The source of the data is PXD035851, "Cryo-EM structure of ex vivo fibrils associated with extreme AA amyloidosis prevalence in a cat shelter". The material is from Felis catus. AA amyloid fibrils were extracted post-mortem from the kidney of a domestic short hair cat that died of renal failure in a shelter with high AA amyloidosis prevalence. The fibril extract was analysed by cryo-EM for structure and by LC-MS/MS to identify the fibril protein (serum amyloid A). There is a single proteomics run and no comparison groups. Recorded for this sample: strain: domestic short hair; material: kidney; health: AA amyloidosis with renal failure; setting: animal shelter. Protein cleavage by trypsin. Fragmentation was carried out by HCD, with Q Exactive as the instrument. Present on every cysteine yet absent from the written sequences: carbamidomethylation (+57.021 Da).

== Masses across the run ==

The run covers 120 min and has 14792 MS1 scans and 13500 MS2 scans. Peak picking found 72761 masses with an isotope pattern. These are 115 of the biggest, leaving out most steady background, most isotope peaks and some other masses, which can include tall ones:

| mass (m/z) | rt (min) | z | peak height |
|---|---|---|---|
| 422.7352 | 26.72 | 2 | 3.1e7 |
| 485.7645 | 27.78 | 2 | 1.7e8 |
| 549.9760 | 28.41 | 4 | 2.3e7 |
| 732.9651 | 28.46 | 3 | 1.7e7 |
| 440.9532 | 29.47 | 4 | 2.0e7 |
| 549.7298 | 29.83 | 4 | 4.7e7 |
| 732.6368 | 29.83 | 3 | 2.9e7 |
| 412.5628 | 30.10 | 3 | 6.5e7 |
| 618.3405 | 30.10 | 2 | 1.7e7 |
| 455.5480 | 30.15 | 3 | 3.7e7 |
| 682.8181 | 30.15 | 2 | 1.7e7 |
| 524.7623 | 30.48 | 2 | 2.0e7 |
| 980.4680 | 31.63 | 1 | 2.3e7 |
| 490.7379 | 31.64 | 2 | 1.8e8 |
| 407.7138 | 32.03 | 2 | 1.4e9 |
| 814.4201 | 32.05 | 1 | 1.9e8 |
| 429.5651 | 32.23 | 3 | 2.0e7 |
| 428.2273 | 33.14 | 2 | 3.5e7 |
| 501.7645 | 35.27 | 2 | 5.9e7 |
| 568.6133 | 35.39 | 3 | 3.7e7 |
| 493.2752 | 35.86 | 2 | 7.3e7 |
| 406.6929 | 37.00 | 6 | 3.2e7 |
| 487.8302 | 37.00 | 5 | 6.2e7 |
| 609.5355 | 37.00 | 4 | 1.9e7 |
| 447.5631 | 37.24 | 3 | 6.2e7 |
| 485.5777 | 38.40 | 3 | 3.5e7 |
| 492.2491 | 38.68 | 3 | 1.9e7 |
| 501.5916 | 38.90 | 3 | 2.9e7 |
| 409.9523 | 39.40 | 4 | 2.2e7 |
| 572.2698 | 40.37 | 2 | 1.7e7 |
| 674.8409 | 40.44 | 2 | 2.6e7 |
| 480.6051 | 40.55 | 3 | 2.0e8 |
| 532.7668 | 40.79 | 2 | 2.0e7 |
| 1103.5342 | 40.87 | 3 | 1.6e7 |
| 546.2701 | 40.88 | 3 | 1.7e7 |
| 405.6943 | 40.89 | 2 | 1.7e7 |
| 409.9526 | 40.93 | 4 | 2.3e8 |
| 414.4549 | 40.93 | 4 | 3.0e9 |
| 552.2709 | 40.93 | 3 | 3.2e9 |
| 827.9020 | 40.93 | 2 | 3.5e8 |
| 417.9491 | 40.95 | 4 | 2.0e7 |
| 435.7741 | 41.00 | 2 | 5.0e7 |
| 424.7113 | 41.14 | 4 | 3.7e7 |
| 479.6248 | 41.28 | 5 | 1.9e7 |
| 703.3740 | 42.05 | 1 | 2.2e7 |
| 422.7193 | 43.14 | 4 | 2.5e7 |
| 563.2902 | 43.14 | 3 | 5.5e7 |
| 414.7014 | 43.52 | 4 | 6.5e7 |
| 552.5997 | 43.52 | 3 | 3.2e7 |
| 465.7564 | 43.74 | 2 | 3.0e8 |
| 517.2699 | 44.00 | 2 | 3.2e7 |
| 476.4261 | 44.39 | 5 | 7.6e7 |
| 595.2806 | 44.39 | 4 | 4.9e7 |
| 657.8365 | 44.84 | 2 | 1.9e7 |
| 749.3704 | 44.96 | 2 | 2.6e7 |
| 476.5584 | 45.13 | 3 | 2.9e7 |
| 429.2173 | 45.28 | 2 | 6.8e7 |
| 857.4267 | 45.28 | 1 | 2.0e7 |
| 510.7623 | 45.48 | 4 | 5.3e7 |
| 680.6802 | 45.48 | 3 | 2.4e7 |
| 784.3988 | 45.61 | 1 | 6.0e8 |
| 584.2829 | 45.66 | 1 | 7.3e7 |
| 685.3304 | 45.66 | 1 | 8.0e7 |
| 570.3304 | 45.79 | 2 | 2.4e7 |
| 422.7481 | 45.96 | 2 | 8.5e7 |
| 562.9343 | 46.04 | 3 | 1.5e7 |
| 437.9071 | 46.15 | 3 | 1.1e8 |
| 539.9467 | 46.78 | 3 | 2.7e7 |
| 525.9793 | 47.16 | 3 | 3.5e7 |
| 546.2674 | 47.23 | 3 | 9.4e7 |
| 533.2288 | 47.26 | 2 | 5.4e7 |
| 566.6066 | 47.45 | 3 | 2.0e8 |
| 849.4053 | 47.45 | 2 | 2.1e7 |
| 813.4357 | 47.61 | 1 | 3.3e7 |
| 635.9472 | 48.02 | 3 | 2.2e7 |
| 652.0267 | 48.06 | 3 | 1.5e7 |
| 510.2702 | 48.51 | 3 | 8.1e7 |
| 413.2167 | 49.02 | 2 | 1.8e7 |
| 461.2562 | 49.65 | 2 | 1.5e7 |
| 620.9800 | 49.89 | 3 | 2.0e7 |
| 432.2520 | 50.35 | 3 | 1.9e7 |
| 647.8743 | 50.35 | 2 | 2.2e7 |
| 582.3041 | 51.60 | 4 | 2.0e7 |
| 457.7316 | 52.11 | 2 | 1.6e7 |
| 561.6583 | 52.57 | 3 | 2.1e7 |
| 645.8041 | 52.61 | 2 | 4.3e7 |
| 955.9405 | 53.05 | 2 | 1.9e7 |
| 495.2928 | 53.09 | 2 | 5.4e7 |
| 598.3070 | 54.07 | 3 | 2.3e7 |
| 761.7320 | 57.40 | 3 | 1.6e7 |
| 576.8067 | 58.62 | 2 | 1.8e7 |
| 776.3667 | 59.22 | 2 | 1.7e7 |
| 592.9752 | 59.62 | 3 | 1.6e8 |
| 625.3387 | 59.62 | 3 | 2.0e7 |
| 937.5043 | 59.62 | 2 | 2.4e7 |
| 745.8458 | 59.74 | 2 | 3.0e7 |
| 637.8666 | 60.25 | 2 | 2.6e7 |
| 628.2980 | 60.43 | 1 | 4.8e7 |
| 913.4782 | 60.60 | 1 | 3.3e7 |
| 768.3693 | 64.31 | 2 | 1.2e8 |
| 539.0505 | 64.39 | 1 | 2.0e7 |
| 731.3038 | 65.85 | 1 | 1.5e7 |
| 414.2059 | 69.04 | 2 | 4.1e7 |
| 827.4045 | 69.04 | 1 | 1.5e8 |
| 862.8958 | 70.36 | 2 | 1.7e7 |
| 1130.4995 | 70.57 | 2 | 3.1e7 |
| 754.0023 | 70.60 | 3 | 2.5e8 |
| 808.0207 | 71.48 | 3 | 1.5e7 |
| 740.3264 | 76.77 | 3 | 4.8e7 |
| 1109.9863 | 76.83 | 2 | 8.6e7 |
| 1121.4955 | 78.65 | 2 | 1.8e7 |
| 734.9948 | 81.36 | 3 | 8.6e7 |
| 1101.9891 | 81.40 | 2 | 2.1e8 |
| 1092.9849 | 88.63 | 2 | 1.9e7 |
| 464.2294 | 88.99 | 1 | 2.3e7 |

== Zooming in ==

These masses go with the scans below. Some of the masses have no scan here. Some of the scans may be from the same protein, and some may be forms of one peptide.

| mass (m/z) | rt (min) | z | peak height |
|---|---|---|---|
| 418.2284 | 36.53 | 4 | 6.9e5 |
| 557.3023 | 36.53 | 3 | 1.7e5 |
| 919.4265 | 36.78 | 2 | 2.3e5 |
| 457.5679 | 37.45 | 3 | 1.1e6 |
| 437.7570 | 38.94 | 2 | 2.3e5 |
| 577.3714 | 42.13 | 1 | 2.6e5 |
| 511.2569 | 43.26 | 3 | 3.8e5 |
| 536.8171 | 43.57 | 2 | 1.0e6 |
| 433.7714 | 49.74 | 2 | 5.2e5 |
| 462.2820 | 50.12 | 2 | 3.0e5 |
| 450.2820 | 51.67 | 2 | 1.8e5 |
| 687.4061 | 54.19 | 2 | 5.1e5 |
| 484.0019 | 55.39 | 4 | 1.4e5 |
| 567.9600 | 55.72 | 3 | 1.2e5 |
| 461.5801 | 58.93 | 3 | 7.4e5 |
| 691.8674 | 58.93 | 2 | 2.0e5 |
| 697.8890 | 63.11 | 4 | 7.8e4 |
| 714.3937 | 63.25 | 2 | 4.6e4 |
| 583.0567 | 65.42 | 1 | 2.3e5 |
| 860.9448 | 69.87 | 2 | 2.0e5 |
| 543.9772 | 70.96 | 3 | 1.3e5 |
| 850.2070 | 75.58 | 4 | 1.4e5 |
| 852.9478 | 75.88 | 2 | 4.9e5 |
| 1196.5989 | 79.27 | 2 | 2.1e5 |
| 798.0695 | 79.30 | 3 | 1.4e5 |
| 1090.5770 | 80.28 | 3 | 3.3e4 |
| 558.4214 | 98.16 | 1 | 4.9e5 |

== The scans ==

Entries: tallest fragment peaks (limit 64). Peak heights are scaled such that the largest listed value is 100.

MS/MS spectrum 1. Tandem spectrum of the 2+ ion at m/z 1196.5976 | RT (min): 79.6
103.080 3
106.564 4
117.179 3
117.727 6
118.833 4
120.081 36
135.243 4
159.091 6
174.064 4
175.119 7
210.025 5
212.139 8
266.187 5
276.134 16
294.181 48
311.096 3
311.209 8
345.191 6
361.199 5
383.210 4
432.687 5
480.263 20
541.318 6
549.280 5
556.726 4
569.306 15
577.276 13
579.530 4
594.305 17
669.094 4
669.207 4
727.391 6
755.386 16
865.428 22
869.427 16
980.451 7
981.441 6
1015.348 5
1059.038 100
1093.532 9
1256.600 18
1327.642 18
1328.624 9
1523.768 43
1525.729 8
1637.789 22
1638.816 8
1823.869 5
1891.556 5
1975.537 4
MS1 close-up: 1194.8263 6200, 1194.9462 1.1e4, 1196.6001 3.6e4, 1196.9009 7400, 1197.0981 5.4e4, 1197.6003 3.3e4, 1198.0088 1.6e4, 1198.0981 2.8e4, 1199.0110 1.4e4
First choice: GAFPPVWNPVAYLDYNNLWR - near certain
Protein: Amine oxidase (MAOA, A0ABI7VU70)
Labelled peaks: 120.081 = immonium F; 159.091 = immonium W; 175.119 = y1; 276.134 = b3; 294.181 = internal PPV; 361.199 = y2; 569.306 = b6; 594.305 = internal PPVWN; 727.391 = a7; 755.386 = b7; 865.428 = y6; 869.427 = b8; 980.451 = y7; 1059.038 = y17^2; 1093.532 = y8; 1256.600 = y9; 1327.642 = y10; 1523.768 = y12; 1637.789 = y13; 1823.869 = y14

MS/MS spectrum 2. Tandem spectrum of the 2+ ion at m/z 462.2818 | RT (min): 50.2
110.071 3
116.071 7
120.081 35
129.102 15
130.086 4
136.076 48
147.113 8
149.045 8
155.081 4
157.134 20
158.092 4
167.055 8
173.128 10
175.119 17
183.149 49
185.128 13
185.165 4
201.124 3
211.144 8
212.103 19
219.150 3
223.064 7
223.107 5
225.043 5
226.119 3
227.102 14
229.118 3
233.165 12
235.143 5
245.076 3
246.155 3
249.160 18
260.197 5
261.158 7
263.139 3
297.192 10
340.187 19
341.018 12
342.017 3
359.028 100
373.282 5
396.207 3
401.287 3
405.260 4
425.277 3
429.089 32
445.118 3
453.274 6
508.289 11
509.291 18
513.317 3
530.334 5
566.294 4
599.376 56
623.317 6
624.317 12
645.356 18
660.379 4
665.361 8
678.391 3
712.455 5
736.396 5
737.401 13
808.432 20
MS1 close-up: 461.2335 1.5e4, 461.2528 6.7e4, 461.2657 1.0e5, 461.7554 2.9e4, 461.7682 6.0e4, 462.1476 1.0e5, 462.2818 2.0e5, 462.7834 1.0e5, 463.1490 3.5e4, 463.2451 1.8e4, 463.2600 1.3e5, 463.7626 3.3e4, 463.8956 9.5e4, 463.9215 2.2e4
First choice: GGPIPEILK - very likely
Protein: Cathepsin D (A0ABI7W2Q0)
Labelled peaks: 129.102 = y1-H2O; 130.086 = y1-NH3; 147.113 = y1; 212.103 = b3; 260.197 = y2; 373.282 = y3; 405.260 = y7^2; 453.274 = precursor-H2O^2; 599.376 = y5; 712.455 = y6

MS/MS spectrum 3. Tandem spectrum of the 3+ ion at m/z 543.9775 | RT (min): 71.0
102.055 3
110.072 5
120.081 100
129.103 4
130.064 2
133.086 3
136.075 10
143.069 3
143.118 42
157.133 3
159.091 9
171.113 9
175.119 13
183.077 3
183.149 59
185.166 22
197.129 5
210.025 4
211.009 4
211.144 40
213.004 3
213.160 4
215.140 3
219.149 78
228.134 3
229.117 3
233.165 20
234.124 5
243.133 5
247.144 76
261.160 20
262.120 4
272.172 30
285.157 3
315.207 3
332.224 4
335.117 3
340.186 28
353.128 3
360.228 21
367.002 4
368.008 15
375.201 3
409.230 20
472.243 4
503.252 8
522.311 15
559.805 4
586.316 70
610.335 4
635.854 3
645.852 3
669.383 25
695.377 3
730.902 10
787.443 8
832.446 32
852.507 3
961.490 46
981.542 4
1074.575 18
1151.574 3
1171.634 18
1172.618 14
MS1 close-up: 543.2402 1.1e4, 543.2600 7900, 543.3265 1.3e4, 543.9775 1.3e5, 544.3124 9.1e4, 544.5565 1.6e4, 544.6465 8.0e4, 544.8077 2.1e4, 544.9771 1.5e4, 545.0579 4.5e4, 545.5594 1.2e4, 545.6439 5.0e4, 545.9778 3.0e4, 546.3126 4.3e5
First choice: VFLVPLEYFLHPR - near certain
Protein: Nudix hydrolase domain-containing protein (NUDT7, A0ABI7WP96)
Labelled peaks: 102.055 = immonium E; 110.072 = immonium H; 120.081 = immonium F; 136.075 = immonium Y; 175.119 = y1; 183.149 = internal PL-CO; 185.166 = internal LV-CO; 197.129 = internal VP; 211.144 = internal PL; 213.160 = internal LV; 215.140 = internal LE-CO; 219.149 = a2; 233.165 = internal FL-CO; 243.133 = internal LE; 247.144 = b2; 261.160 = internal FL; 272.172 = y2; 340.186 = internal PLE; 360.228 = b3; 409.230 = y3; 472.243 = y7-H2O^2; 503.252 = internal PLEY; 522.311 = y4; 586.316 = y9^2; 635.854 = y10^2; 669.383 = y5; 832.446 = y6; 961.490 = y7; 1074.575 = y8; 1171.634 = y9

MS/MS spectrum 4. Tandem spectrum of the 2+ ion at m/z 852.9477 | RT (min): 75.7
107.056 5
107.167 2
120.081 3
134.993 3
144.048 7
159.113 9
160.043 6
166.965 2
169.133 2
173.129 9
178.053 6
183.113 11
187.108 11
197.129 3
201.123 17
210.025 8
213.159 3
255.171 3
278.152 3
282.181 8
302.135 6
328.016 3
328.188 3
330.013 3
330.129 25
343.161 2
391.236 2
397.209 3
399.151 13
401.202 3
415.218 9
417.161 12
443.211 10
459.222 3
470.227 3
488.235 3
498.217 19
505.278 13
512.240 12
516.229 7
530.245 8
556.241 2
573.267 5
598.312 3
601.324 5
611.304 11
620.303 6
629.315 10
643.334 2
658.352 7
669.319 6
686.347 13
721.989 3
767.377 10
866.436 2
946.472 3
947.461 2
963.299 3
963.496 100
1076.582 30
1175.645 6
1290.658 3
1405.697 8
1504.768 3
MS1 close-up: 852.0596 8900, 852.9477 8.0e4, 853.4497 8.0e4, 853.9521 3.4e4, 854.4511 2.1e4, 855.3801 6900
First choice: ISVDDVLPVFDNLMK - near certain
Protein: Cathepsin D (A0ABI7W2Q0)
Labelled peaks: 120.081 = immonium F; 159.113 = internal SV-CO; 169.133 = internal PV-CO; 173.129 = a2; 183.113 = b2-H2O; 187.108 = internal SV; 197.129 = internal PV; 201.123 = b2; 213.159 = internal VL; 278.152 = y2; 282.181 = b3-H2O; 302.135 = internal SVD; 328.188 = internal DVL; 330.129 = internal VDD; 343.161 = internal DNL; 391.236 = y3; 397.209 = b4-H2O; 415.218 = b4; 417.161 = internal SVDD; 443.211 = internal DDVL; 459.222 = internal PVFD; 505.278 = y4; 512.240 = b5-H2O; 530.245 = b5; 573.267 = internal PVFDN; 611.304 = b6-H2O; 620.303 = y5; 629.315 = b6; 686.347 = internal PVFDNL; 767.377 = y6; 866.436 = y7; 946.472 = y8-NH3; 963.496 = y8; 1076.582 = y9; 1175.645 = y10; 1290.658 = y11; 1405.697 = y12; 1504.768 = y13

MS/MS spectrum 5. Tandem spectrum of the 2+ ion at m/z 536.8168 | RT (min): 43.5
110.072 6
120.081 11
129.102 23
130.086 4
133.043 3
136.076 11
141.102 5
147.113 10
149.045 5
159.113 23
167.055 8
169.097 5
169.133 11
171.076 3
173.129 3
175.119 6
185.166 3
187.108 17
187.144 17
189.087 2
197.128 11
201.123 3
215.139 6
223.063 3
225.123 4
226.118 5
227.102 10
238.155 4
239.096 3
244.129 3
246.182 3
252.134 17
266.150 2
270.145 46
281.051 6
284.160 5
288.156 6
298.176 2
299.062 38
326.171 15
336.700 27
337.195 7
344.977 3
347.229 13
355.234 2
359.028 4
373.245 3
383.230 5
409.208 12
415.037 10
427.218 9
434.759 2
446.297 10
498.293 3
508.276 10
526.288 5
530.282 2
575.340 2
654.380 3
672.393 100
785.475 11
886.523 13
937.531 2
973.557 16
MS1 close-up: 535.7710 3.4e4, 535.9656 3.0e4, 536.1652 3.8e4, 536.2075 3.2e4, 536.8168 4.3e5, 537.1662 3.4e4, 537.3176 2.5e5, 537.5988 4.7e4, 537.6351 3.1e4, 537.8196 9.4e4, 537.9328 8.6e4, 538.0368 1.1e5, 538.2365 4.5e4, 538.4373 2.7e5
First choice: VSTLPEVTVK - near certain
Protein: Cathepsin D (A0ABI7W2Q0)
Labelled peaks: 129.102 = y1-H2O; 130.086 = y1-NH3; 147.113 = y1; 159.113 = a2; 169.097 = b2-H2O; 171.076 = internal ST-H2O; 173.129 = internal VT-CO; 187.108 = b2; 187.144 = internal TL-CO; 189.087 = internal ST; 197.128 = internal TL-H2O; 201.123 = internal VT; 215.139 = internal TL; 227.102 = internal PE; 246.182 = y2; 270.145 = b3-H2O; 288.156 = b3; 326.171 = internal PEV; 336.700 = y6^2; 347.229 = y3; 383.230 = b4-H2O; 427.218 = internal PEVT; 434.759 = y8-H2O^2; 446.297 = y4; 498.293 = b5; 526.288 = internal PEVTV; 575.340 = y5; 654.380 = y6-H2O; 672.393 = y6; 785.475 = y7; 886.523 = y8; 973.557 = y9

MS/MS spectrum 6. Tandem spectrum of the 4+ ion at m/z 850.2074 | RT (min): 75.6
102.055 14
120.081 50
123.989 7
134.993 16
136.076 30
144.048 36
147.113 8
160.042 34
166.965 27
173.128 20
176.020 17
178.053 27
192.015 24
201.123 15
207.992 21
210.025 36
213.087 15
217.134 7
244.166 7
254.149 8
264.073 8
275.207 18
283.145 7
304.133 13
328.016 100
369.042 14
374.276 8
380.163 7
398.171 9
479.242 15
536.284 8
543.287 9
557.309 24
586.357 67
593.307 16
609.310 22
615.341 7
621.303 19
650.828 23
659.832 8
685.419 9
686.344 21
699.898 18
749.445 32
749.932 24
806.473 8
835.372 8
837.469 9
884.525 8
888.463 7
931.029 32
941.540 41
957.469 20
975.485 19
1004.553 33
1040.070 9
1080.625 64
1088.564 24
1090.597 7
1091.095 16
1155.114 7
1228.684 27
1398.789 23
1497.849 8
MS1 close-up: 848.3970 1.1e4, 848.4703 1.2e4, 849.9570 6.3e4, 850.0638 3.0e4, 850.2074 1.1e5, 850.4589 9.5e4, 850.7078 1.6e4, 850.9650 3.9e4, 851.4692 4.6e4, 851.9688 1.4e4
First choice: ASLDRPFTSLETAFYSIVGLSSLGAQVPDVKK selected as M+1 - near certain
Protein: Dolichyl-diphosphooligosaccharide--protein glycosyltransferase subunit 2 (RPN2, A0ABI8AH34)
Labelled peaks: 102.055 = immonium E; 120.081 = immonium F; 136.076 = immonium Y; 147.113 = y1; 173.128 = internal SL-CO; 201.123 = internal SL; 213.087 = internal PD; 244.166 = a3; 254.149 = b3-H2O; 275.207 = y2; 374.276 = y3; 398.171 = internal FYS; 479.242 = b9-H2O^2; 536.284 = b10-NH3^2; 543.287 = b5; 586.357 = y5; 609.310 = b11^2; 650.828 = b12-H2O^2; 659.832 = b12^2; 685.419 = y6; 686.344 = b13-H2O^2; 699.898 = y14^2; 749.445 = y15^2; 884.525 = y8; 888.463 = b8; 931.029 = y18^2; 941.540 = y9; 957.469 = b9-H2O; 975.485 = b9; 1004.553 = y19^2; 1040.070 = y20^2; 1088.564 = b10; 1090.597 = y21^2; 1091.095 = y21^2 M+1; 1155.114 = y22^2; 1228.684 = y12; 1398.789 = y14; 1497.849 = y15

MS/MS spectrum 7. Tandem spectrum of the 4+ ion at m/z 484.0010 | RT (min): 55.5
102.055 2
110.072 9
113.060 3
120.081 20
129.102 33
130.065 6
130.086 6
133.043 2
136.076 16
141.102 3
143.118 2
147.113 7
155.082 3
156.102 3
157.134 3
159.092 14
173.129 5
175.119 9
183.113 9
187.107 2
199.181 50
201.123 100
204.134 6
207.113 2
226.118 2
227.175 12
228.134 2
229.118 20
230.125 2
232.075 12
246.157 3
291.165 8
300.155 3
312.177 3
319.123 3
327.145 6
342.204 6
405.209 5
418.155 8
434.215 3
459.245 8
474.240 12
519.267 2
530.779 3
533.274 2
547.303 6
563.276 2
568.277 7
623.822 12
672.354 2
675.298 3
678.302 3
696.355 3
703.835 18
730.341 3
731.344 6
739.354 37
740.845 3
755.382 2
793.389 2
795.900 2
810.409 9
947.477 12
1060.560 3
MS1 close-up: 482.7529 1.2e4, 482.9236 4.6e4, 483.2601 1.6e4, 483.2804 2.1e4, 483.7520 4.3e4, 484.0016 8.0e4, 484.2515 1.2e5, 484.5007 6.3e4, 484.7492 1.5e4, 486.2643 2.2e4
First choice: LLDIACWLHNKYNSGK selected as M+1 - near certain
Protein: Cathepsin D (A0ABI7W2Q0)
Labelled peaks: 110.072 = immonium H; 129.102 = y1-H2O; 130.086 = y1-NH3; 133.043 = immonium C(cam); 136.076 = immonium Y; 147.113 = y1; 159.092 = immonium W; 187.107 = y2-NH3; 199.181 = a2; 201.123 = internal LD-CO; 204.134 = y2; 227.175 = b2; 229.118 = internal LD; 232.075 = internal AC; 291.165 = y3; 300.155 = internal DIA; 342.204 = b3; 405.209 = y4; 418.155 = internal ACW; 474.240 = y8^2; 530.779 = y9^2; 568.277 = y5; 623.822 = y10^2; 696.355 = y6; 703.835 = y11^2; 730.341 = y12-H2O^2; 739.354 = y12^2; 755.382 = b12-H2O^2; 793.389 = y7-NH3; 795.900 = y13^2; 810.409 = y7; 947.477 = y8; 1060.560 = y9

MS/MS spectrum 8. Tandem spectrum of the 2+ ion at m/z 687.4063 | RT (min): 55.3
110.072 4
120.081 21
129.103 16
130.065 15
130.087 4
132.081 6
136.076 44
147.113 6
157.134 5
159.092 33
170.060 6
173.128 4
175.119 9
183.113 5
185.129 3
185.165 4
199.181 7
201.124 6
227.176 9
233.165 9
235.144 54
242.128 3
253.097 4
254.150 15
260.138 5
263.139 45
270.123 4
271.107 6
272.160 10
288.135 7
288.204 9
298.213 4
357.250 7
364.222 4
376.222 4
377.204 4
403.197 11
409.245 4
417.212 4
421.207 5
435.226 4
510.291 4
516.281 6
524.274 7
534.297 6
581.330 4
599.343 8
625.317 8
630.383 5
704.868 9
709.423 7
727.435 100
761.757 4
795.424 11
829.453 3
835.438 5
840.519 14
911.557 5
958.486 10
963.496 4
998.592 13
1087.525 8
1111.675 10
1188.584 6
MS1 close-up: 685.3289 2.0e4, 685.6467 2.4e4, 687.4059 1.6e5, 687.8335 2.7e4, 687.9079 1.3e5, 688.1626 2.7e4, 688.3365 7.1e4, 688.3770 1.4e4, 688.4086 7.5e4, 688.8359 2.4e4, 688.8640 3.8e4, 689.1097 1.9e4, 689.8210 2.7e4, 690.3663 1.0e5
First choice: YVISAIPPTLTAK - near certain
Protein: Amine oxidase (MAOA, A0ABI7VU70)
Labelled peaks: 129.103 = y1-H2O; 130.087 = y1-NH3; 136.076 = immonium Y; 147.113 = y1; 157.134 = internal AI-CO; 185.129 = internal AI; 201.124 = y2-NH3; 235.144 = a2; 254.150 = internal ISA-H2O; 263.139 = b2; 272.160 = internal ISA; 364.222 = y7^2; 376.222 = b3; 409.245 = internal IPPT; 510.291 = internal PPTLT; 516.281 = b5-H2O; 534.297 = b5; 581.330 = internal PPTLTA; 630.383 = y6; 709.423 = y7-H2O; 727.435 = y7; 840.519 = y8; 911.557 = y9; 998.592 = y10; 1111.675 = y11
Probably co-isolated: WTEYGLTFTEK, 2+, precursor 687.83. Ions: 288.135 = b2; 377.204 = y3; 524.274 = y4; 625.317 = y5; 795.424 = y7; 958.486 = y8; 1087.525 = y9; 1188.584 = y10

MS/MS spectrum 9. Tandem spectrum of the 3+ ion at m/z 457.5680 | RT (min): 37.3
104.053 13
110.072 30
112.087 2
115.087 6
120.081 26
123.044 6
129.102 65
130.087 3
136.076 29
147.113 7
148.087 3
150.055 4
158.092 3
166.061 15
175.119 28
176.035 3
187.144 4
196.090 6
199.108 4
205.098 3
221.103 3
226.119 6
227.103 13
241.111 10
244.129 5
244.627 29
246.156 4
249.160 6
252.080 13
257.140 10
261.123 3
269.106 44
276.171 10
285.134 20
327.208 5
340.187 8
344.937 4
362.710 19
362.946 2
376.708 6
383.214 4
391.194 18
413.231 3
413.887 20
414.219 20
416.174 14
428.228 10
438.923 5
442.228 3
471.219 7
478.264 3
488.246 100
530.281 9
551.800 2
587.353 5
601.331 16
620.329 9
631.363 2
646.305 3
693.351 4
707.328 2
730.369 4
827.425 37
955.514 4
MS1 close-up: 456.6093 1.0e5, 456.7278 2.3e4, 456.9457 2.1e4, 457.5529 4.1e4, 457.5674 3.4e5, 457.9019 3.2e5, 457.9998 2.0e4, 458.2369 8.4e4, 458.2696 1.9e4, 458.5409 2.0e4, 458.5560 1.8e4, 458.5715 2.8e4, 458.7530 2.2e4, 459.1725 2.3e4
First choice: MHFKPELPSER - near certain
Protein: Amine oxidase (MAOA, A0ABI7VU70)
Labelled peaks: 104.053 = immonium M; 110.072 = immonium H; 112.087 = immonium R-NH3; 120.081 = immonium F; 158.092 = y1-NH3; 175.119 = y1; 199.108 = internal PE-CO; 227.103 = internal PE; 241.111 = a2; 244.627 = y4^2; 257.140 = internal HF-CO; 269.106 = b2; 276.171 = internal FK; 285.134 = internal HF; 340.187 = internal PEL; 391.194 = y3; 413.231 = internal HFK; 413.887 = y10^3; 414.219 = y7^2; 416.174 = b3; 442.228 = b7^2; 471.219 = y4-NH3; 478.264 = y8^2; 488.246 = y4; 551.800 = y9^2; 601.331 = y5; 620.329 = y10^2; 730.369 = y6; 827.425 = y7; 955.514 = y8

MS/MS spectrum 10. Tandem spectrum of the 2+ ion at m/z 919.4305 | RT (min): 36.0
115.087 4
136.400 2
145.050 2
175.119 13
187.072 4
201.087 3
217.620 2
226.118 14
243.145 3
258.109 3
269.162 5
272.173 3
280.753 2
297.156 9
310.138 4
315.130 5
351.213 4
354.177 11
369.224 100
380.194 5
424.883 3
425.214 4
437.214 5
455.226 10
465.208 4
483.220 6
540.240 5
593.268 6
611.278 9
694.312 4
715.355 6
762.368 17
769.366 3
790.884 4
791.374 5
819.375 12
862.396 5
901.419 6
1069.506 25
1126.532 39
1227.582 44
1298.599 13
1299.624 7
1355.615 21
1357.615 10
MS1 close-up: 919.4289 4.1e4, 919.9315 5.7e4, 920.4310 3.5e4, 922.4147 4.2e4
First choice: unidentified

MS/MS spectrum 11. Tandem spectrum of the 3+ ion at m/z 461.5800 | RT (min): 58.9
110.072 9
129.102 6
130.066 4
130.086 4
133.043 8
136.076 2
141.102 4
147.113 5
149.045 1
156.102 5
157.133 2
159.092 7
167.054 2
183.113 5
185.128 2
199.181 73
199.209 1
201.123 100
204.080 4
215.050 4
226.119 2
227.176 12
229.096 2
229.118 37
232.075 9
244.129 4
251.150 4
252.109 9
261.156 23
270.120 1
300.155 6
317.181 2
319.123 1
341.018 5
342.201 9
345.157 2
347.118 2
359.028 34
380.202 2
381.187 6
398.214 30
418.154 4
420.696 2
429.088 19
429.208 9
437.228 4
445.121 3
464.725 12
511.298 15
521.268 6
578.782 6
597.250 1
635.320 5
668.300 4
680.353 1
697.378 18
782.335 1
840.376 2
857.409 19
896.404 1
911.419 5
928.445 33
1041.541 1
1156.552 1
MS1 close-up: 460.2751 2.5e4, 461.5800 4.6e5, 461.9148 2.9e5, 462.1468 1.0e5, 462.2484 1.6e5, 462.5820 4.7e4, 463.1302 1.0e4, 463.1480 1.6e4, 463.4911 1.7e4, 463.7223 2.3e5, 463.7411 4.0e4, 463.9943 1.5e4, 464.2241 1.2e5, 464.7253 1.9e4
First choice: LLDIACWLHNK - near certain
Protein: Cathepsin D (A0ABI7W2Q0)
Labelled peaks: 110.072 = immonium H; 129.102 = y1-H2O; 130.086 = y1-NH3; 133.043 = immonium C(cam); 147.113 = y1; 157.133 = internal IA-CO; 159.092 = immonium W; 185.128 = internal IA; 199.181 = a2; 201.123 = internal LD-CO; 204.080 = internal AC-CO; 227.176 = b2; 229.118 = internal LD; 232.075 = internal AC; 244.129 = y2-NH3; 251.150 = internal LH; 252.109 = internal HN; 261.156 = y2; 300.155 = internal DIA; 319.123 = internal CW-CO; 342.201 = b3; 345.157 = internal IAC; 347.118 = internal CW; 380.202 = y3-H2O; 381.187 = y3-NH3; 398.214 = y3; 418.154 = internal ACW; 420.696 = y6-NH3^2; 429.208 = y6^2; 437.228 = internal WLH; 464.725 = y7^2; 511.298 = y4; 521.268 = y8^2; 578.782 = y9^2; 635.320 = y10^2; 680.353 = y5-NH3; 697.378 = y5; 840.376 = y6-NH3; 857.409 = y6; 911.419 = y7-NH3; 928.445 = y7; 1156.552 = y9

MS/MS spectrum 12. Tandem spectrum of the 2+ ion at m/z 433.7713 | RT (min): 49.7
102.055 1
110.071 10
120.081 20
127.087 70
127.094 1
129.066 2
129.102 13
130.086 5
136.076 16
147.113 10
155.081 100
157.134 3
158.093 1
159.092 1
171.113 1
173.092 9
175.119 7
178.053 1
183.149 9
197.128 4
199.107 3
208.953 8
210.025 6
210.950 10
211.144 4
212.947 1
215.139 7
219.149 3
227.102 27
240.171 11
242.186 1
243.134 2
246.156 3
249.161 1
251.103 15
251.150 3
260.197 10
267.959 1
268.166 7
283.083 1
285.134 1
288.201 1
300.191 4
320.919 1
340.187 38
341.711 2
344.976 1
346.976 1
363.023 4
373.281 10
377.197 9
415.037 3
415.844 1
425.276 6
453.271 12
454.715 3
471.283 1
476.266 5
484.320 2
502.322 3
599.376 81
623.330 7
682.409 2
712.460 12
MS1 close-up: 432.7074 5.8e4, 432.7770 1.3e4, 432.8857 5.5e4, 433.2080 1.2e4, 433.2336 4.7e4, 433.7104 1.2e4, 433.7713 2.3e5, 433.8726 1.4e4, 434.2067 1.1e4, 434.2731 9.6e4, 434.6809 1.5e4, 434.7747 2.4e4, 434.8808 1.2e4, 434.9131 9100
Against scan 2, this peptide measures about 57.02 Da lighter. The peaks in common include that scan's y1, y2, y3, y5 and y6. Moved by the same mass: scan 2's b3 to 155.081 (b2 here).
First choice: GPIPEILK - near certain
Protein: Cathepsin D (A0ABI7W2Q0)
Labelled peaks: 102.055 = immonium E; 127.087 = a2; 129.102 = y1-H2O; 130.086 = y1-NH3; 147.113 = y1; 155.081 = b2; 183.149 = internal PI-CO; 199.107 = internal PE-CO; 211.144 = internal PI; 215.139 = internal EI-CO; 227.102 = internal PE; 240.171 = a3; 242.186 = y2-H2O; 243.134 = internal EI; 260.197 = y2; 268.166 = b3; 300.191 = y5^2; 340.187 = internal IPE; 373.281 = y3; 453.271 = internal IPEI; 502.322 = y4; 599.376 = y5; 712.460 = y6

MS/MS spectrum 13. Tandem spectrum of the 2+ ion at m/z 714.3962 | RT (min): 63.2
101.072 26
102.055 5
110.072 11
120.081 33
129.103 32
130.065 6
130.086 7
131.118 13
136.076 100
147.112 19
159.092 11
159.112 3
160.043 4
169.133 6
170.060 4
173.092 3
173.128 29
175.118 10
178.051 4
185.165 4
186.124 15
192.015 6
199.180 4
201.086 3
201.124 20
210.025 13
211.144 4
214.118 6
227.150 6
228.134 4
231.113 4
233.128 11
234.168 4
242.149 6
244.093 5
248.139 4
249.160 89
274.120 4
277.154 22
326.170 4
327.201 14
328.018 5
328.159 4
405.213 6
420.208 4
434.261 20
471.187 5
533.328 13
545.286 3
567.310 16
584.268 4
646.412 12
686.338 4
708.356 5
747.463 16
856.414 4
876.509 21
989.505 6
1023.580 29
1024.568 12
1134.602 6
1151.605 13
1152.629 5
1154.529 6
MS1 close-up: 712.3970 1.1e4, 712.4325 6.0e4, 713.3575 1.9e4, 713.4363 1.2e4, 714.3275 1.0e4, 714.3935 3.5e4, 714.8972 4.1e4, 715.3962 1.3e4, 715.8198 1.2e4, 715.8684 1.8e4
First choice: YIQFETLVSSIK - near certain
Protein: Flavin-containing monooxygenase (LOC101086441, A0ABI7WA93)
Labelled peaks: 101.072 = immonium Q; 102.055 = immonium E; 120.081 = immonium F; 129.103 = y1-H2O; 130.086 = y1-NH3; 136.076 = immonium Y; 147.112 = y1; 173.128 = internal SI-CO; 201.124 = internal SI; 242.149 = internal IQ; 249.160 = a2; 277.154 = b2; 405.213 = b3; 434.261 = y4; 533.328 = y5; 567.310 = y10-H2O^2; 646.412 = y6; 747.463 = y7; 876.509 = y8; 1023.580 = y9; 1134.602 = y10-NH3

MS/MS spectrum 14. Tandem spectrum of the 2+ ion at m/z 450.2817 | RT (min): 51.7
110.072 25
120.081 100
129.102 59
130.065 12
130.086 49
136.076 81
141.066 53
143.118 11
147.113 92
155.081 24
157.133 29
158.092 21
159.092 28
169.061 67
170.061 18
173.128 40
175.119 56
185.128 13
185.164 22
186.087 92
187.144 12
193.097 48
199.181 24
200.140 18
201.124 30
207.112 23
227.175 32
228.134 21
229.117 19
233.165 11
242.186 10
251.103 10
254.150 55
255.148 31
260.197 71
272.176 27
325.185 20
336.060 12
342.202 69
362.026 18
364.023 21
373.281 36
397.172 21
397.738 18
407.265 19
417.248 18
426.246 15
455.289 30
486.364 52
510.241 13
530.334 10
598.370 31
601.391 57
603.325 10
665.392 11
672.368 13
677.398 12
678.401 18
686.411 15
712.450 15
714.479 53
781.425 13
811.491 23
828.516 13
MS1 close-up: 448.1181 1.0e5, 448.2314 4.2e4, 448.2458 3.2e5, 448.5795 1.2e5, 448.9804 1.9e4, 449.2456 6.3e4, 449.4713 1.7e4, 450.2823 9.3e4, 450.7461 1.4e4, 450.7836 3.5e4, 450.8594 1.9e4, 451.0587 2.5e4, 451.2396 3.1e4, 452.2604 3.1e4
First choice: ANLDILIK - near certain
Protein: Ig-like domain-containing protein (HLA-DRA, A0ABI7Z7U1)
Labelled peaks: 129.102 = y1-H2O; 130.086 = y1-NH3; 147.113 = y1; 158.092 = a2; 169.061 = b2-NH3; 186.087 = b2; 242.186 = y2-H2O; 260.197 = y2; 342.202 = internal LDI; 373.281 = y3; 397.172 = b4-NH3; 455.289 = internal LDIL; 486.364 = y4; 601.391 = y5; 714.479 = y6; 811.491 = y7-NH3; 828.516 = y7

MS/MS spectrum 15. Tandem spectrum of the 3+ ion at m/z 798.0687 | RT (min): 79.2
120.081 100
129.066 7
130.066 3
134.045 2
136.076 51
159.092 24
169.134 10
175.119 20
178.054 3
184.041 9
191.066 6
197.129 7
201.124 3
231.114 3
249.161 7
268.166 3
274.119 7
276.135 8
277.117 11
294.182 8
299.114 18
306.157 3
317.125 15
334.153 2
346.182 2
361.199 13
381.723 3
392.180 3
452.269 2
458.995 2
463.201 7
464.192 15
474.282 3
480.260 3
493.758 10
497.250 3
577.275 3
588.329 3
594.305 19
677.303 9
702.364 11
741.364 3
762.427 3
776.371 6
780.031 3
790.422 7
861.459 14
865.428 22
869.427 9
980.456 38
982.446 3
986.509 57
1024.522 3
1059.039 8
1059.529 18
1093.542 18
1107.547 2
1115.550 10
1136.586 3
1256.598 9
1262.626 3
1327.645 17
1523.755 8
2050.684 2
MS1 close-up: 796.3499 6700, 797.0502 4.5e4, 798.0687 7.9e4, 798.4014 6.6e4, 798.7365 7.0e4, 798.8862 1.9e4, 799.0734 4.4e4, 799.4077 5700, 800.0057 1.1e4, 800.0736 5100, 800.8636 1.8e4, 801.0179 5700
The same neutral mass as scan 1, in a different charge state and at about the same time. Shared peaks include that scan's y2, y6, y7, y8, y9, y10, y12 and y17^2.
First choice: GAFPPVWNPVAYLDYNNLWR - near certain
Protein: Amine oxidase (MAOA, A0ABI7VU70)
Labelled peaks: 120.081 = immonium F; 129.066 = b2; 136.076 = immonium Y; 159.092 = immonium W; 169.134 = internal PV-CO; 175.119 = y1; 197.129 = internal PV; 268.166 = internal PVA; 276.135 = b3; 294.182 = internal PPV; 361.199 = y2; 392.180 = internal YLD; 474.282 = y3; 480.260 = internal PPVW; 497.250 = internal PVWN; 588.329 = y4; 594.305 = internal PPVWN; 702.364 = y5; 865.428 = y6; 869.427 = b8; 980.456 = y7; 1059.039 = y17^2; 1093.542 = y8; 1136.586 = b11; 1256.598 = y9; 1327.645 = y10; 1523.755 = y12

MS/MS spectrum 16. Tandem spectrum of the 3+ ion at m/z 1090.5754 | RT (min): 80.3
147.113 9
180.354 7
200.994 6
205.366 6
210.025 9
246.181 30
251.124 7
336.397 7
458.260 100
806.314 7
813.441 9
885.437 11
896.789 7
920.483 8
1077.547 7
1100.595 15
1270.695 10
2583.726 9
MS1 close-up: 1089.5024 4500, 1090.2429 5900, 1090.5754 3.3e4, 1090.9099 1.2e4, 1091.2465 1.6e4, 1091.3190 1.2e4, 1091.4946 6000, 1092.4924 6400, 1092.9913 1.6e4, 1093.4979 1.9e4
First choice: ASLDRPFTSLETAFYSIVGLSSLGAQVPDVK selected as M+1 - toss-up
Protein: Dolichyl-diphosphooligosaccharide--protein glycosyltransferase subunit 2 (RPN2, A0ABI8AH34), if the peptide is right
Labelled peaks: 147.113 = y1; 246.181 = y2; 458.260 = y4; 813.441 = y8; 1100.595 = y11; 1270.695 = y13

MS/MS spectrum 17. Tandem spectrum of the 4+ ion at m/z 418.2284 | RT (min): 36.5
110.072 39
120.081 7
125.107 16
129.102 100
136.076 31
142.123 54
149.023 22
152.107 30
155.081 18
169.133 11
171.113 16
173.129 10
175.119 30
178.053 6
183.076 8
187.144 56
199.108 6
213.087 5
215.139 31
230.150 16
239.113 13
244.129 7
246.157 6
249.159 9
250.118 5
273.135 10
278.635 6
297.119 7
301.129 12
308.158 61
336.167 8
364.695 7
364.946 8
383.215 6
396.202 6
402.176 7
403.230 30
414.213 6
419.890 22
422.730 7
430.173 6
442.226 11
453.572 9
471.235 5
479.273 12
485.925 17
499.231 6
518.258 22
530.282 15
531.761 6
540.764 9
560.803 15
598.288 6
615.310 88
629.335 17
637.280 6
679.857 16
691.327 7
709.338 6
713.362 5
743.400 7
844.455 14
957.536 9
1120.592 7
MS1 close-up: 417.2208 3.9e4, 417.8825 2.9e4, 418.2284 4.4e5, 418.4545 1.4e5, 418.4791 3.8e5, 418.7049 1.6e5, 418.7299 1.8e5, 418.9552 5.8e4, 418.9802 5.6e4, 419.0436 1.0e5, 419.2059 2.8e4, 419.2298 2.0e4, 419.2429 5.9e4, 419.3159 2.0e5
First choice: LTPTHYLTKPDVER - near certain
Protein: Dolichyl-diphosphooligosaccharide--protein glycosyltransferase subunit 2 (RPN2, A0ABI8AH34)
Labelled peaks: 110.072 = immonium H; 136.076 = immonium Y; 171.113 = internal TP-CO; 175.119 = y1; 187.144 = a2; 199.108 = internal TP; 213.087 = internal PD; 215.139 = b2; 230.150 = internal TK; 239.113 = internal TH; 273.135 = internal HY-CO; 301.129 = internal HY; 308.158 = y5^2; 336.167 = internal PTH; 364.695 = y12^4; 364.946 = y12^4 M+1; 402.176 = internal THY; 403.230 = y3; 414.213 = y7-NH3^2; 419.890 = y10^3; 422.730 = y7^2; 442.226 = internal TKPD; 453.572 = y11^3; 479.273 = y8^2; 485.925 = y12^3; 499.231 = internal PTHY; 518.258 = y4; 560.803 = y9^2; 598.288 = y5-NH3; 615.310 = y5; 629.335 = y10^2; 679.857 = y11^2; 713.362 = b6; 743.400 = y6; 844.455 = y7; 957.536 = y8; 1120.592 = y9

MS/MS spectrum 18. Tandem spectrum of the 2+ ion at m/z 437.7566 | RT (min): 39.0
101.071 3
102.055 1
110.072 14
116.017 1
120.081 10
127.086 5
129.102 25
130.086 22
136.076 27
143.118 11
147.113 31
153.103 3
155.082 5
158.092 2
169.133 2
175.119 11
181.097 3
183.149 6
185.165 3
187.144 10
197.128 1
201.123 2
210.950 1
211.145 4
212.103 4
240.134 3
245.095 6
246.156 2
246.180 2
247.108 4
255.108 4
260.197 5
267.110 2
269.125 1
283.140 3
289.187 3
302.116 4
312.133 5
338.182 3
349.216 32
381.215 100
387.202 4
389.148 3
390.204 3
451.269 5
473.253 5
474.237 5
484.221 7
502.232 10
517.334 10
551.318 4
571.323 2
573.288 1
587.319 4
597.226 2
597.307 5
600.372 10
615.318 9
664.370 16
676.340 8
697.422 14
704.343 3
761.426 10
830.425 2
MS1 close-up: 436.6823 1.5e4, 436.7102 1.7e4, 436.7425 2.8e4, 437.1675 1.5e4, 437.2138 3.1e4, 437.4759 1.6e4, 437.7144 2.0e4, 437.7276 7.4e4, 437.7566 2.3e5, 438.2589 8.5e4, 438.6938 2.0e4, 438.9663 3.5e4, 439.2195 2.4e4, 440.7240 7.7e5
First choice: LPM[Oxidation]GSIIK - near certain
Protein: Amine oxidase (MAOA, A0ABI7VU70)
Labelled peaks: 129.102 = y1-H2O; 130.086 = y1-NH3; 147.113 = y1; 183.149 = a2; 201.123 = internal SI; 211.145 = b2; 245.095 = internal PM[Oxidation]; 260.197 = y2; 302.116 = internal PM[Oxidation]G; 349.216 = y7-CH4SO^2; 381.215 = y7^2; 389.148 = internal PM[Oxidation]GS; 474.237 = a5; 484.221 = b5-H2O; 502.232 = b5; 517.334 = y5; 551.318 = b6-CH4SO; 587.319 = a6; 597.307 = b6-H2O; 600.372 = y6-CH4SO; 615.318 = b6; 664.370 = y6; 697.422 = y7-CH4SO; 761.426 = y7

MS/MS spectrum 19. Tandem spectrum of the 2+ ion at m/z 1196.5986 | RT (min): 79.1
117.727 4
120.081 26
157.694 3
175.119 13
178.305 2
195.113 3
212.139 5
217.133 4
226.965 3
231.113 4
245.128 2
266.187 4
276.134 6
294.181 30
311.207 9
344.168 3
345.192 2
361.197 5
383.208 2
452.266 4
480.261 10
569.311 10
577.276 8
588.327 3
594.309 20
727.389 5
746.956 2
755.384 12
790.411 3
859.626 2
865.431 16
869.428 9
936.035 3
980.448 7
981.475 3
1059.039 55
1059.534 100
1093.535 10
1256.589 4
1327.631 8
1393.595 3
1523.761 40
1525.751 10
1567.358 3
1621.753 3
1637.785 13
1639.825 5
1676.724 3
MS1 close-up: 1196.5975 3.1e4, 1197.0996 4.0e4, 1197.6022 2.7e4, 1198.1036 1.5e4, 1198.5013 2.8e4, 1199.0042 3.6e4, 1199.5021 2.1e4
Same neutral mass as scan 15, in a different charge state and at about the same time. Shared peaks include that scan's y4, y6, y7, y8, y9, y10, y12 and y17^2.
First choice: GAFPPVWNPVAYLDYNNLWR - near certain
Protein: Amine oxidase (MAOA, A0ABI7VU70)
Labelled peaks: 120.081 = immonium F; 175.119 = y1; 195.113 = internal PP; 217.133 = internal FP-CO; 245.128 = internal FP; 276.134 = b3; 294.181 = internal PPV; 344.168 = y2-NH3; 361.197 = y2; 383.208 = internal PVW; 480.261 = internal PPVW; 569.311 = b6; 588.327 = y4; 727.389 = a7; 755.384 = b7; 865.431 = y6; 869.428 = b8; 980.448 = y7; 1059.039 = y17^2; 1059.534 = y17^2 M+1; 1093.535 = y8; 1256.589 = y9; 1327.631 = y10; 1523.761 = y12; 1637.785 = y13

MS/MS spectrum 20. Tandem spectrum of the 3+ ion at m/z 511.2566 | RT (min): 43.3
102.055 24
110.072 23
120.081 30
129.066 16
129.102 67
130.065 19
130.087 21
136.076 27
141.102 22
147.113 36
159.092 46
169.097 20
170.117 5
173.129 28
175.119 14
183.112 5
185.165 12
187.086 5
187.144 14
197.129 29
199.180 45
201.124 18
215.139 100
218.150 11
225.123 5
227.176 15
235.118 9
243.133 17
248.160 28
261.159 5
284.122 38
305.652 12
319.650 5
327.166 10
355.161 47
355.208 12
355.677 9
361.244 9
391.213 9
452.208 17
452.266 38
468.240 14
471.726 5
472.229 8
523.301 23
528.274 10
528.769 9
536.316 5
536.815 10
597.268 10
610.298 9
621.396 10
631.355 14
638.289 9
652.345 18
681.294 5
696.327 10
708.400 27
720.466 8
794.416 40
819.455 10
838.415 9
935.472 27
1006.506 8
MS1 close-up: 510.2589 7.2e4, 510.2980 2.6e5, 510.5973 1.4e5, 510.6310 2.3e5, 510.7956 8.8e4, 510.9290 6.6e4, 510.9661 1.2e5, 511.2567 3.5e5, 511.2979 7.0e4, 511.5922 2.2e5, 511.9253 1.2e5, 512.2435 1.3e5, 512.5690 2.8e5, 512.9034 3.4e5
First choice: EIPADAPWEAPHAK - near certain
Protein: Amine oxidase (MAOA, A0ABI7VU70)
Labelled peaks: 102.055 = a1; 110.072 = immonium H; 129.102 = y1-H2O; 130.087 = y1-NH3; 147.113 = y1; 159.092 = immonium W; 201.124 = y2-NH3; 215.139 = a2; 218.150 = y2; 225.123 = b2-H2O; 243.133 = b2; 284.122 = internal PAD; 355.161 = internal PADA; 355.208 = y3; 452.266 = y4; 468.240 = y8^2; 523.301 = y5; 638.289 = internal PADAPW; 652.345 = y6; 838.415 = y7; 935.472 = y8; 1006.506 = y9

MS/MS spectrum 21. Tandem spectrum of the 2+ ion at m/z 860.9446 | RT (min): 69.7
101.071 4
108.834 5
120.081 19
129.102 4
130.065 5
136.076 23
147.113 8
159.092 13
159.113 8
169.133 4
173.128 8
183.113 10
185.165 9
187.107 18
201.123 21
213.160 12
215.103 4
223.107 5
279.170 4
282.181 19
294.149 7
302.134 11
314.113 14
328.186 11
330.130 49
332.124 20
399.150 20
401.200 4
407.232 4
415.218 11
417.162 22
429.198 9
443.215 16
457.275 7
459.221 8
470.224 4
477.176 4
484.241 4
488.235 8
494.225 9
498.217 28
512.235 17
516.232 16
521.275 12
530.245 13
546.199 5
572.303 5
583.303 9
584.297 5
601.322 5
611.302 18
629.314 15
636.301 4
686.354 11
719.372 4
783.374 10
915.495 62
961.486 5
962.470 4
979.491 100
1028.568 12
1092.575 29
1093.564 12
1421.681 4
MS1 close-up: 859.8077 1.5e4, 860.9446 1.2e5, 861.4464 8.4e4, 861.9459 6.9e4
Relative to scan 4, the neutral mass is about 15.99 Da heavier. Shared peaks include scan 4's b2, b4, b5 and b6. Shifted by that mass: scan 4's y2 to 294.149, y3 to 407.232, y4 to 521.275, y5 to 636.301, y6 to 783.374.
First choice: ISVDDVLPVFDNLM[Oxidation]K - near certain
Protein: Cathepsin D (A0ABI7W2Q0)
Labelled peaks: 120.081 = immonium F; 129.102 = y1-H2O; 147.113 = y1; 173.128 = a2; 183.113 = b2-H2O; 201.123 = b2; 282.181 = b3-H2O; 294.149 = y2; 302.134 = internal SVD; 328.186 = internal DVL; 330.130 = internal VDD; 407.232 = y3; 415.218 = b4; 417.162 = internal SVDD; 429.198 = internal VDDV; 443.215 = internal DDVL; 457.275 = y4-CH4SO; 459.221 = internal PVFD; 512.235 = b5-H2O; 521.275 = y4; 530.245 = b5; 572.303 = y5-CH4SO; 601.322 = a6; 611.302 = b6-H2O; 629.314 = b6; 636.301 = y5; 686.354 = internal PVFDNL; 719.372 = y6-CH4SO; 783.374 = y6; 915.495 = y8-CH4SO; 961.486 = y8-H2O; 962.470 = y8-NH3; 979.491 = y8; 1092.575 = y9

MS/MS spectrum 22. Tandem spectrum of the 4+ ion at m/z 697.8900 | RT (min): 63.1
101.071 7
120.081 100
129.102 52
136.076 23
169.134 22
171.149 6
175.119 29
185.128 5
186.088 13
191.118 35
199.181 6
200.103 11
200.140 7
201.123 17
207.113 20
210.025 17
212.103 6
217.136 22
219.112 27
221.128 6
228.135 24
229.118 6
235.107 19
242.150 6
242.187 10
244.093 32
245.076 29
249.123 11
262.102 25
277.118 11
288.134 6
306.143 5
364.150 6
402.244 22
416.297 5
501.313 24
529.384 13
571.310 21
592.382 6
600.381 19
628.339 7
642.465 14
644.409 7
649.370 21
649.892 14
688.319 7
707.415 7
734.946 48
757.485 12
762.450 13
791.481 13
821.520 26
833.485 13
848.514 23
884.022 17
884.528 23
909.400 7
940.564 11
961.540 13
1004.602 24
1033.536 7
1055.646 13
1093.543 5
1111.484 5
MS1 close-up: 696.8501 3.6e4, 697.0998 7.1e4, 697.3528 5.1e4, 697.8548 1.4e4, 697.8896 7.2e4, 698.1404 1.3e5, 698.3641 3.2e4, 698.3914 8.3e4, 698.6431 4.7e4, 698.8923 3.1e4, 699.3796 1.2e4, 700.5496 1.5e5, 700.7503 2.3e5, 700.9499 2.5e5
First choice: FASFEAQGALANIAVDKANLDILIKR - near certain
Protein: Ig-like domain-containing protein (HLA-DRA, A0ABI7Z7U1)
Labelled peaks: 101.071 = immonium Q; 120.081 = immonium F; 175.119 = y1; 185.128 = internal AL; 186.088 = internal QG; 191.118 = a2; 200.103 = internal AQ; 200.140 = y3-NH3^2; 201.123 = internal LD-CO; 207.113 = internal SF-CO; 219.112 = b2; 228.135 = internal NI; 229.118 = internal LD; 235.107 = internal SF; 242.150 = internal GAL; 249.123 = internal FE-CO; 277.118 = internal FE; 288.134 = b3-H2O; 306.143 = b3; 364.150 = internal SFE; 416.297 = y3; 529.384 = y4; 592.382 = y10^2; 642.465 = y5; 649.892 = y11^2; 734.946 = y13^2; 757.485 = y6; 791.481 = y14^2; 848.514 = y15^2; 884.022 = y16^2; 884.528 = y16^2 M+1; 909.400 = b9; 940.564 = y17^2; 1004.602 = y19^2; 1055.646 = y9; 1093.543 = b11
Probably co-isolated: KLALLGGPAPNTGAALDFVLR, 3+, precursor 698.74. Ions: 242.187 = b2; 649.370 = y5; 762.450 = y6; 821.520 = b9; 833.485 = y7; 961.540 = y9

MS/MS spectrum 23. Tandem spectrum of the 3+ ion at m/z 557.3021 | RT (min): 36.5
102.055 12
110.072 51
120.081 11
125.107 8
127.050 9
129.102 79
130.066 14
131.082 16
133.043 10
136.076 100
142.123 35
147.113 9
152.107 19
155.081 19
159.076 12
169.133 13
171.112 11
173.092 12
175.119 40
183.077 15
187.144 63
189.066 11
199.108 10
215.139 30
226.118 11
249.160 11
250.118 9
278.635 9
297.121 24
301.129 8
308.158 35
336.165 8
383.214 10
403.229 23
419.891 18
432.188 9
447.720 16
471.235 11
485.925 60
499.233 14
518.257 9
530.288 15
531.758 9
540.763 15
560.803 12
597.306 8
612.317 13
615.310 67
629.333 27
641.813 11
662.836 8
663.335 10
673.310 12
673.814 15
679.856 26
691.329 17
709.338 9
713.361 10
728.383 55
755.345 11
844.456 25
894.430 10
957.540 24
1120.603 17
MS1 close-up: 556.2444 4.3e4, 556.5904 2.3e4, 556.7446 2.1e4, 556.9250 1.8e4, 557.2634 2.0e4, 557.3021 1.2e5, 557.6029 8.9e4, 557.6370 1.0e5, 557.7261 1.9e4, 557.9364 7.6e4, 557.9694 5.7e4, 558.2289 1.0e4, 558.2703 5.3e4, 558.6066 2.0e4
Same neutral mass as scan 17, at another charge and at about the same time. Recurring here: that scan's y5^2, y7, y8, y9, y9^2, y10^2, y11^2 and y12^3.
First choice: LTPTHYLTKPDVER - near certain
Protein: Dolichyl-diphosphooligosaccharide--protein glycosyltransferase subunit 2 (RPN2, A0ABI8AH34)
Labelled peaks: 102.055 = immonium E; 110.072 = immonium H; 136.076 = immonium Y; 171.112 = internal TP-CO; 175.119 = y1; 187.144 = a2; 199.108 = internal TP; 215.139 = b2; 301.129 = internal HY; 308.158 = y5^2; 336.165 = internal PTH; 403.229 = y3; 485.925 = y12^3; 499.233 = internal PTHY; 518.257 = y4; 560.803 = y9^2; 612.317 = internal PTHYL; 615.310 = y5; 629.333 = y10^2; 679.856 = y11^2; 713.361 = b6; 728.383 = y12^2; 844.456 = y7; 957.540 = y8; 1120.603 = y9

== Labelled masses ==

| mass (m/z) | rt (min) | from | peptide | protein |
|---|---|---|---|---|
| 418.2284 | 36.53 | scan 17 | LTPTHYLTKPDVER | RPN2 |
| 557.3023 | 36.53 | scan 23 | LTPTHYLTKPDVER | RPN2 |
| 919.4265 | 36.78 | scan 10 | unknown | - |
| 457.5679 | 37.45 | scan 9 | MHFKPELPSER | MAOA |
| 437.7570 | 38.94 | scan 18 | LPM[Oxidation]GSIIK | MAOA |
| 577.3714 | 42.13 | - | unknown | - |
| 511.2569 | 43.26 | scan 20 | EIPADAPWEAPHAK | MAOA |
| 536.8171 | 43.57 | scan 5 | VSTLPEVTVK | Cathepsin D (A0ABI7W2Q0) |
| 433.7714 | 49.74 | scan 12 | GPIPEILK | Cathepsin D (A0ABI7W2Q0) |
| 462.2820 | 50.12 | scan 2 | GGPIPEILK | Cathepsin D (A0ABI7W2Q0) |
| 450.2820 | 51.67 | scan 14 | ANLDILIK | HLA-DRA |
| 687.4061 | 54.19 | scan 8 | YVISAIPPTLTAK | MAOA |
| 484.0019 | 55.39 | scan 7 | LLDIACWLHNKYNSGK selected as M+1 | Cathepsin D (A0ABI7W2Q0) |
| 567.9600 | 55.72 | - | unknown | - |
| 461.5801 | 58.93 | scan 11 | LLDIACWLHNK | Cathepsin D (A0ABI7W2Q0) |
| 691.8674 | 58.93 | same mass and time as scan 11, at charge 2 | LLDIACWLHNK | Cathepsin D (A0ABI7W2Q0) |
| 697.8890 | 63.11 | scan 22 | FASFEAQGALANIAVDKANLDILIKR | HLA-DRA |
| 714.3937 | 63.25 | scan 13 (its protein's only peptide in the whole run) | YIQFETLVSSIK | Flavin-containing monooxygenase (A0ABI7WA93) (rests on one peptide) |
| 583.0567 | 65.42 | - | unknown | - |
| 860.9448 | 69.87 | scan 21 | ISVDDVLPVFDNLM[Oxidation]K | Cathepsin D (A0ABI7W2Q0) |
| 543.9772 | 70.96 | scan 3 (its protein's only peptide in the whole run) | VFLVPLEYFLHPR | NUDT7 (rests on one peptide) |
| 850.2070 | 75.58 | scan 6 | ASLDRPFTSLETAFYSIVGLSSLGAQVPDVKK selected as M+1 | RPN2 |
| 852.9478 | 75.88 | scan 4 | ISVDDVLPVFDNLMK | Cathepsin D (A0ABI7W2Q0) |
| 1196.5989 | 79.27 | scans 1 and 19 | GAFPPVWNPVAYLDYNNLWR | MAOA |
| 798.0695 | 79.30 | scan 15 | GAFPPVWNPVAYLDYNNLWR | MAOA |
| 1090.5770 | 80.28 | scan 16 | ASLDRPFTSLETAFYSIVGLSSLGAQVPDVK selected as M+1 (uncertain) | RPN2, if the peptide is right |
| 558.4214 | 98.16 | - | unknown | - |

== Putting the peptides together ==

- Scans 1, 8, 9, 15, 18, 19 and 20: 5 peptides of Amine oxidase (MAOA, A0ABI7VU70). These scans cover residues 709-728, 736-749, 867-890 and 897-904 of its 1178 residues.
- Scans 2, 4, 5, 7, 11, 12 and 21: 6 peptides of Cathepsin D (A0ABI7W2Q0). These scans cover residues 64-72, 112-127, 202-216 and 328-337 of its 593 residues.
- Scans 6, 17 and 23: 2 peptides of Dolichyl-diphosphooligosaccharide--protein glycosyltransferase subunit 2 (RPN2, A0ABI8AH34). These scans cover residues 65-78 and 81-112 of its 673 residues. Scan 16 may belong here too.
- Scans 14 and 22: 2 peptides of Ig-like domain-containing protein (HLA-DRA, A0ABI7Z7U1). These scans cover residues 76-101 of its 254 residues.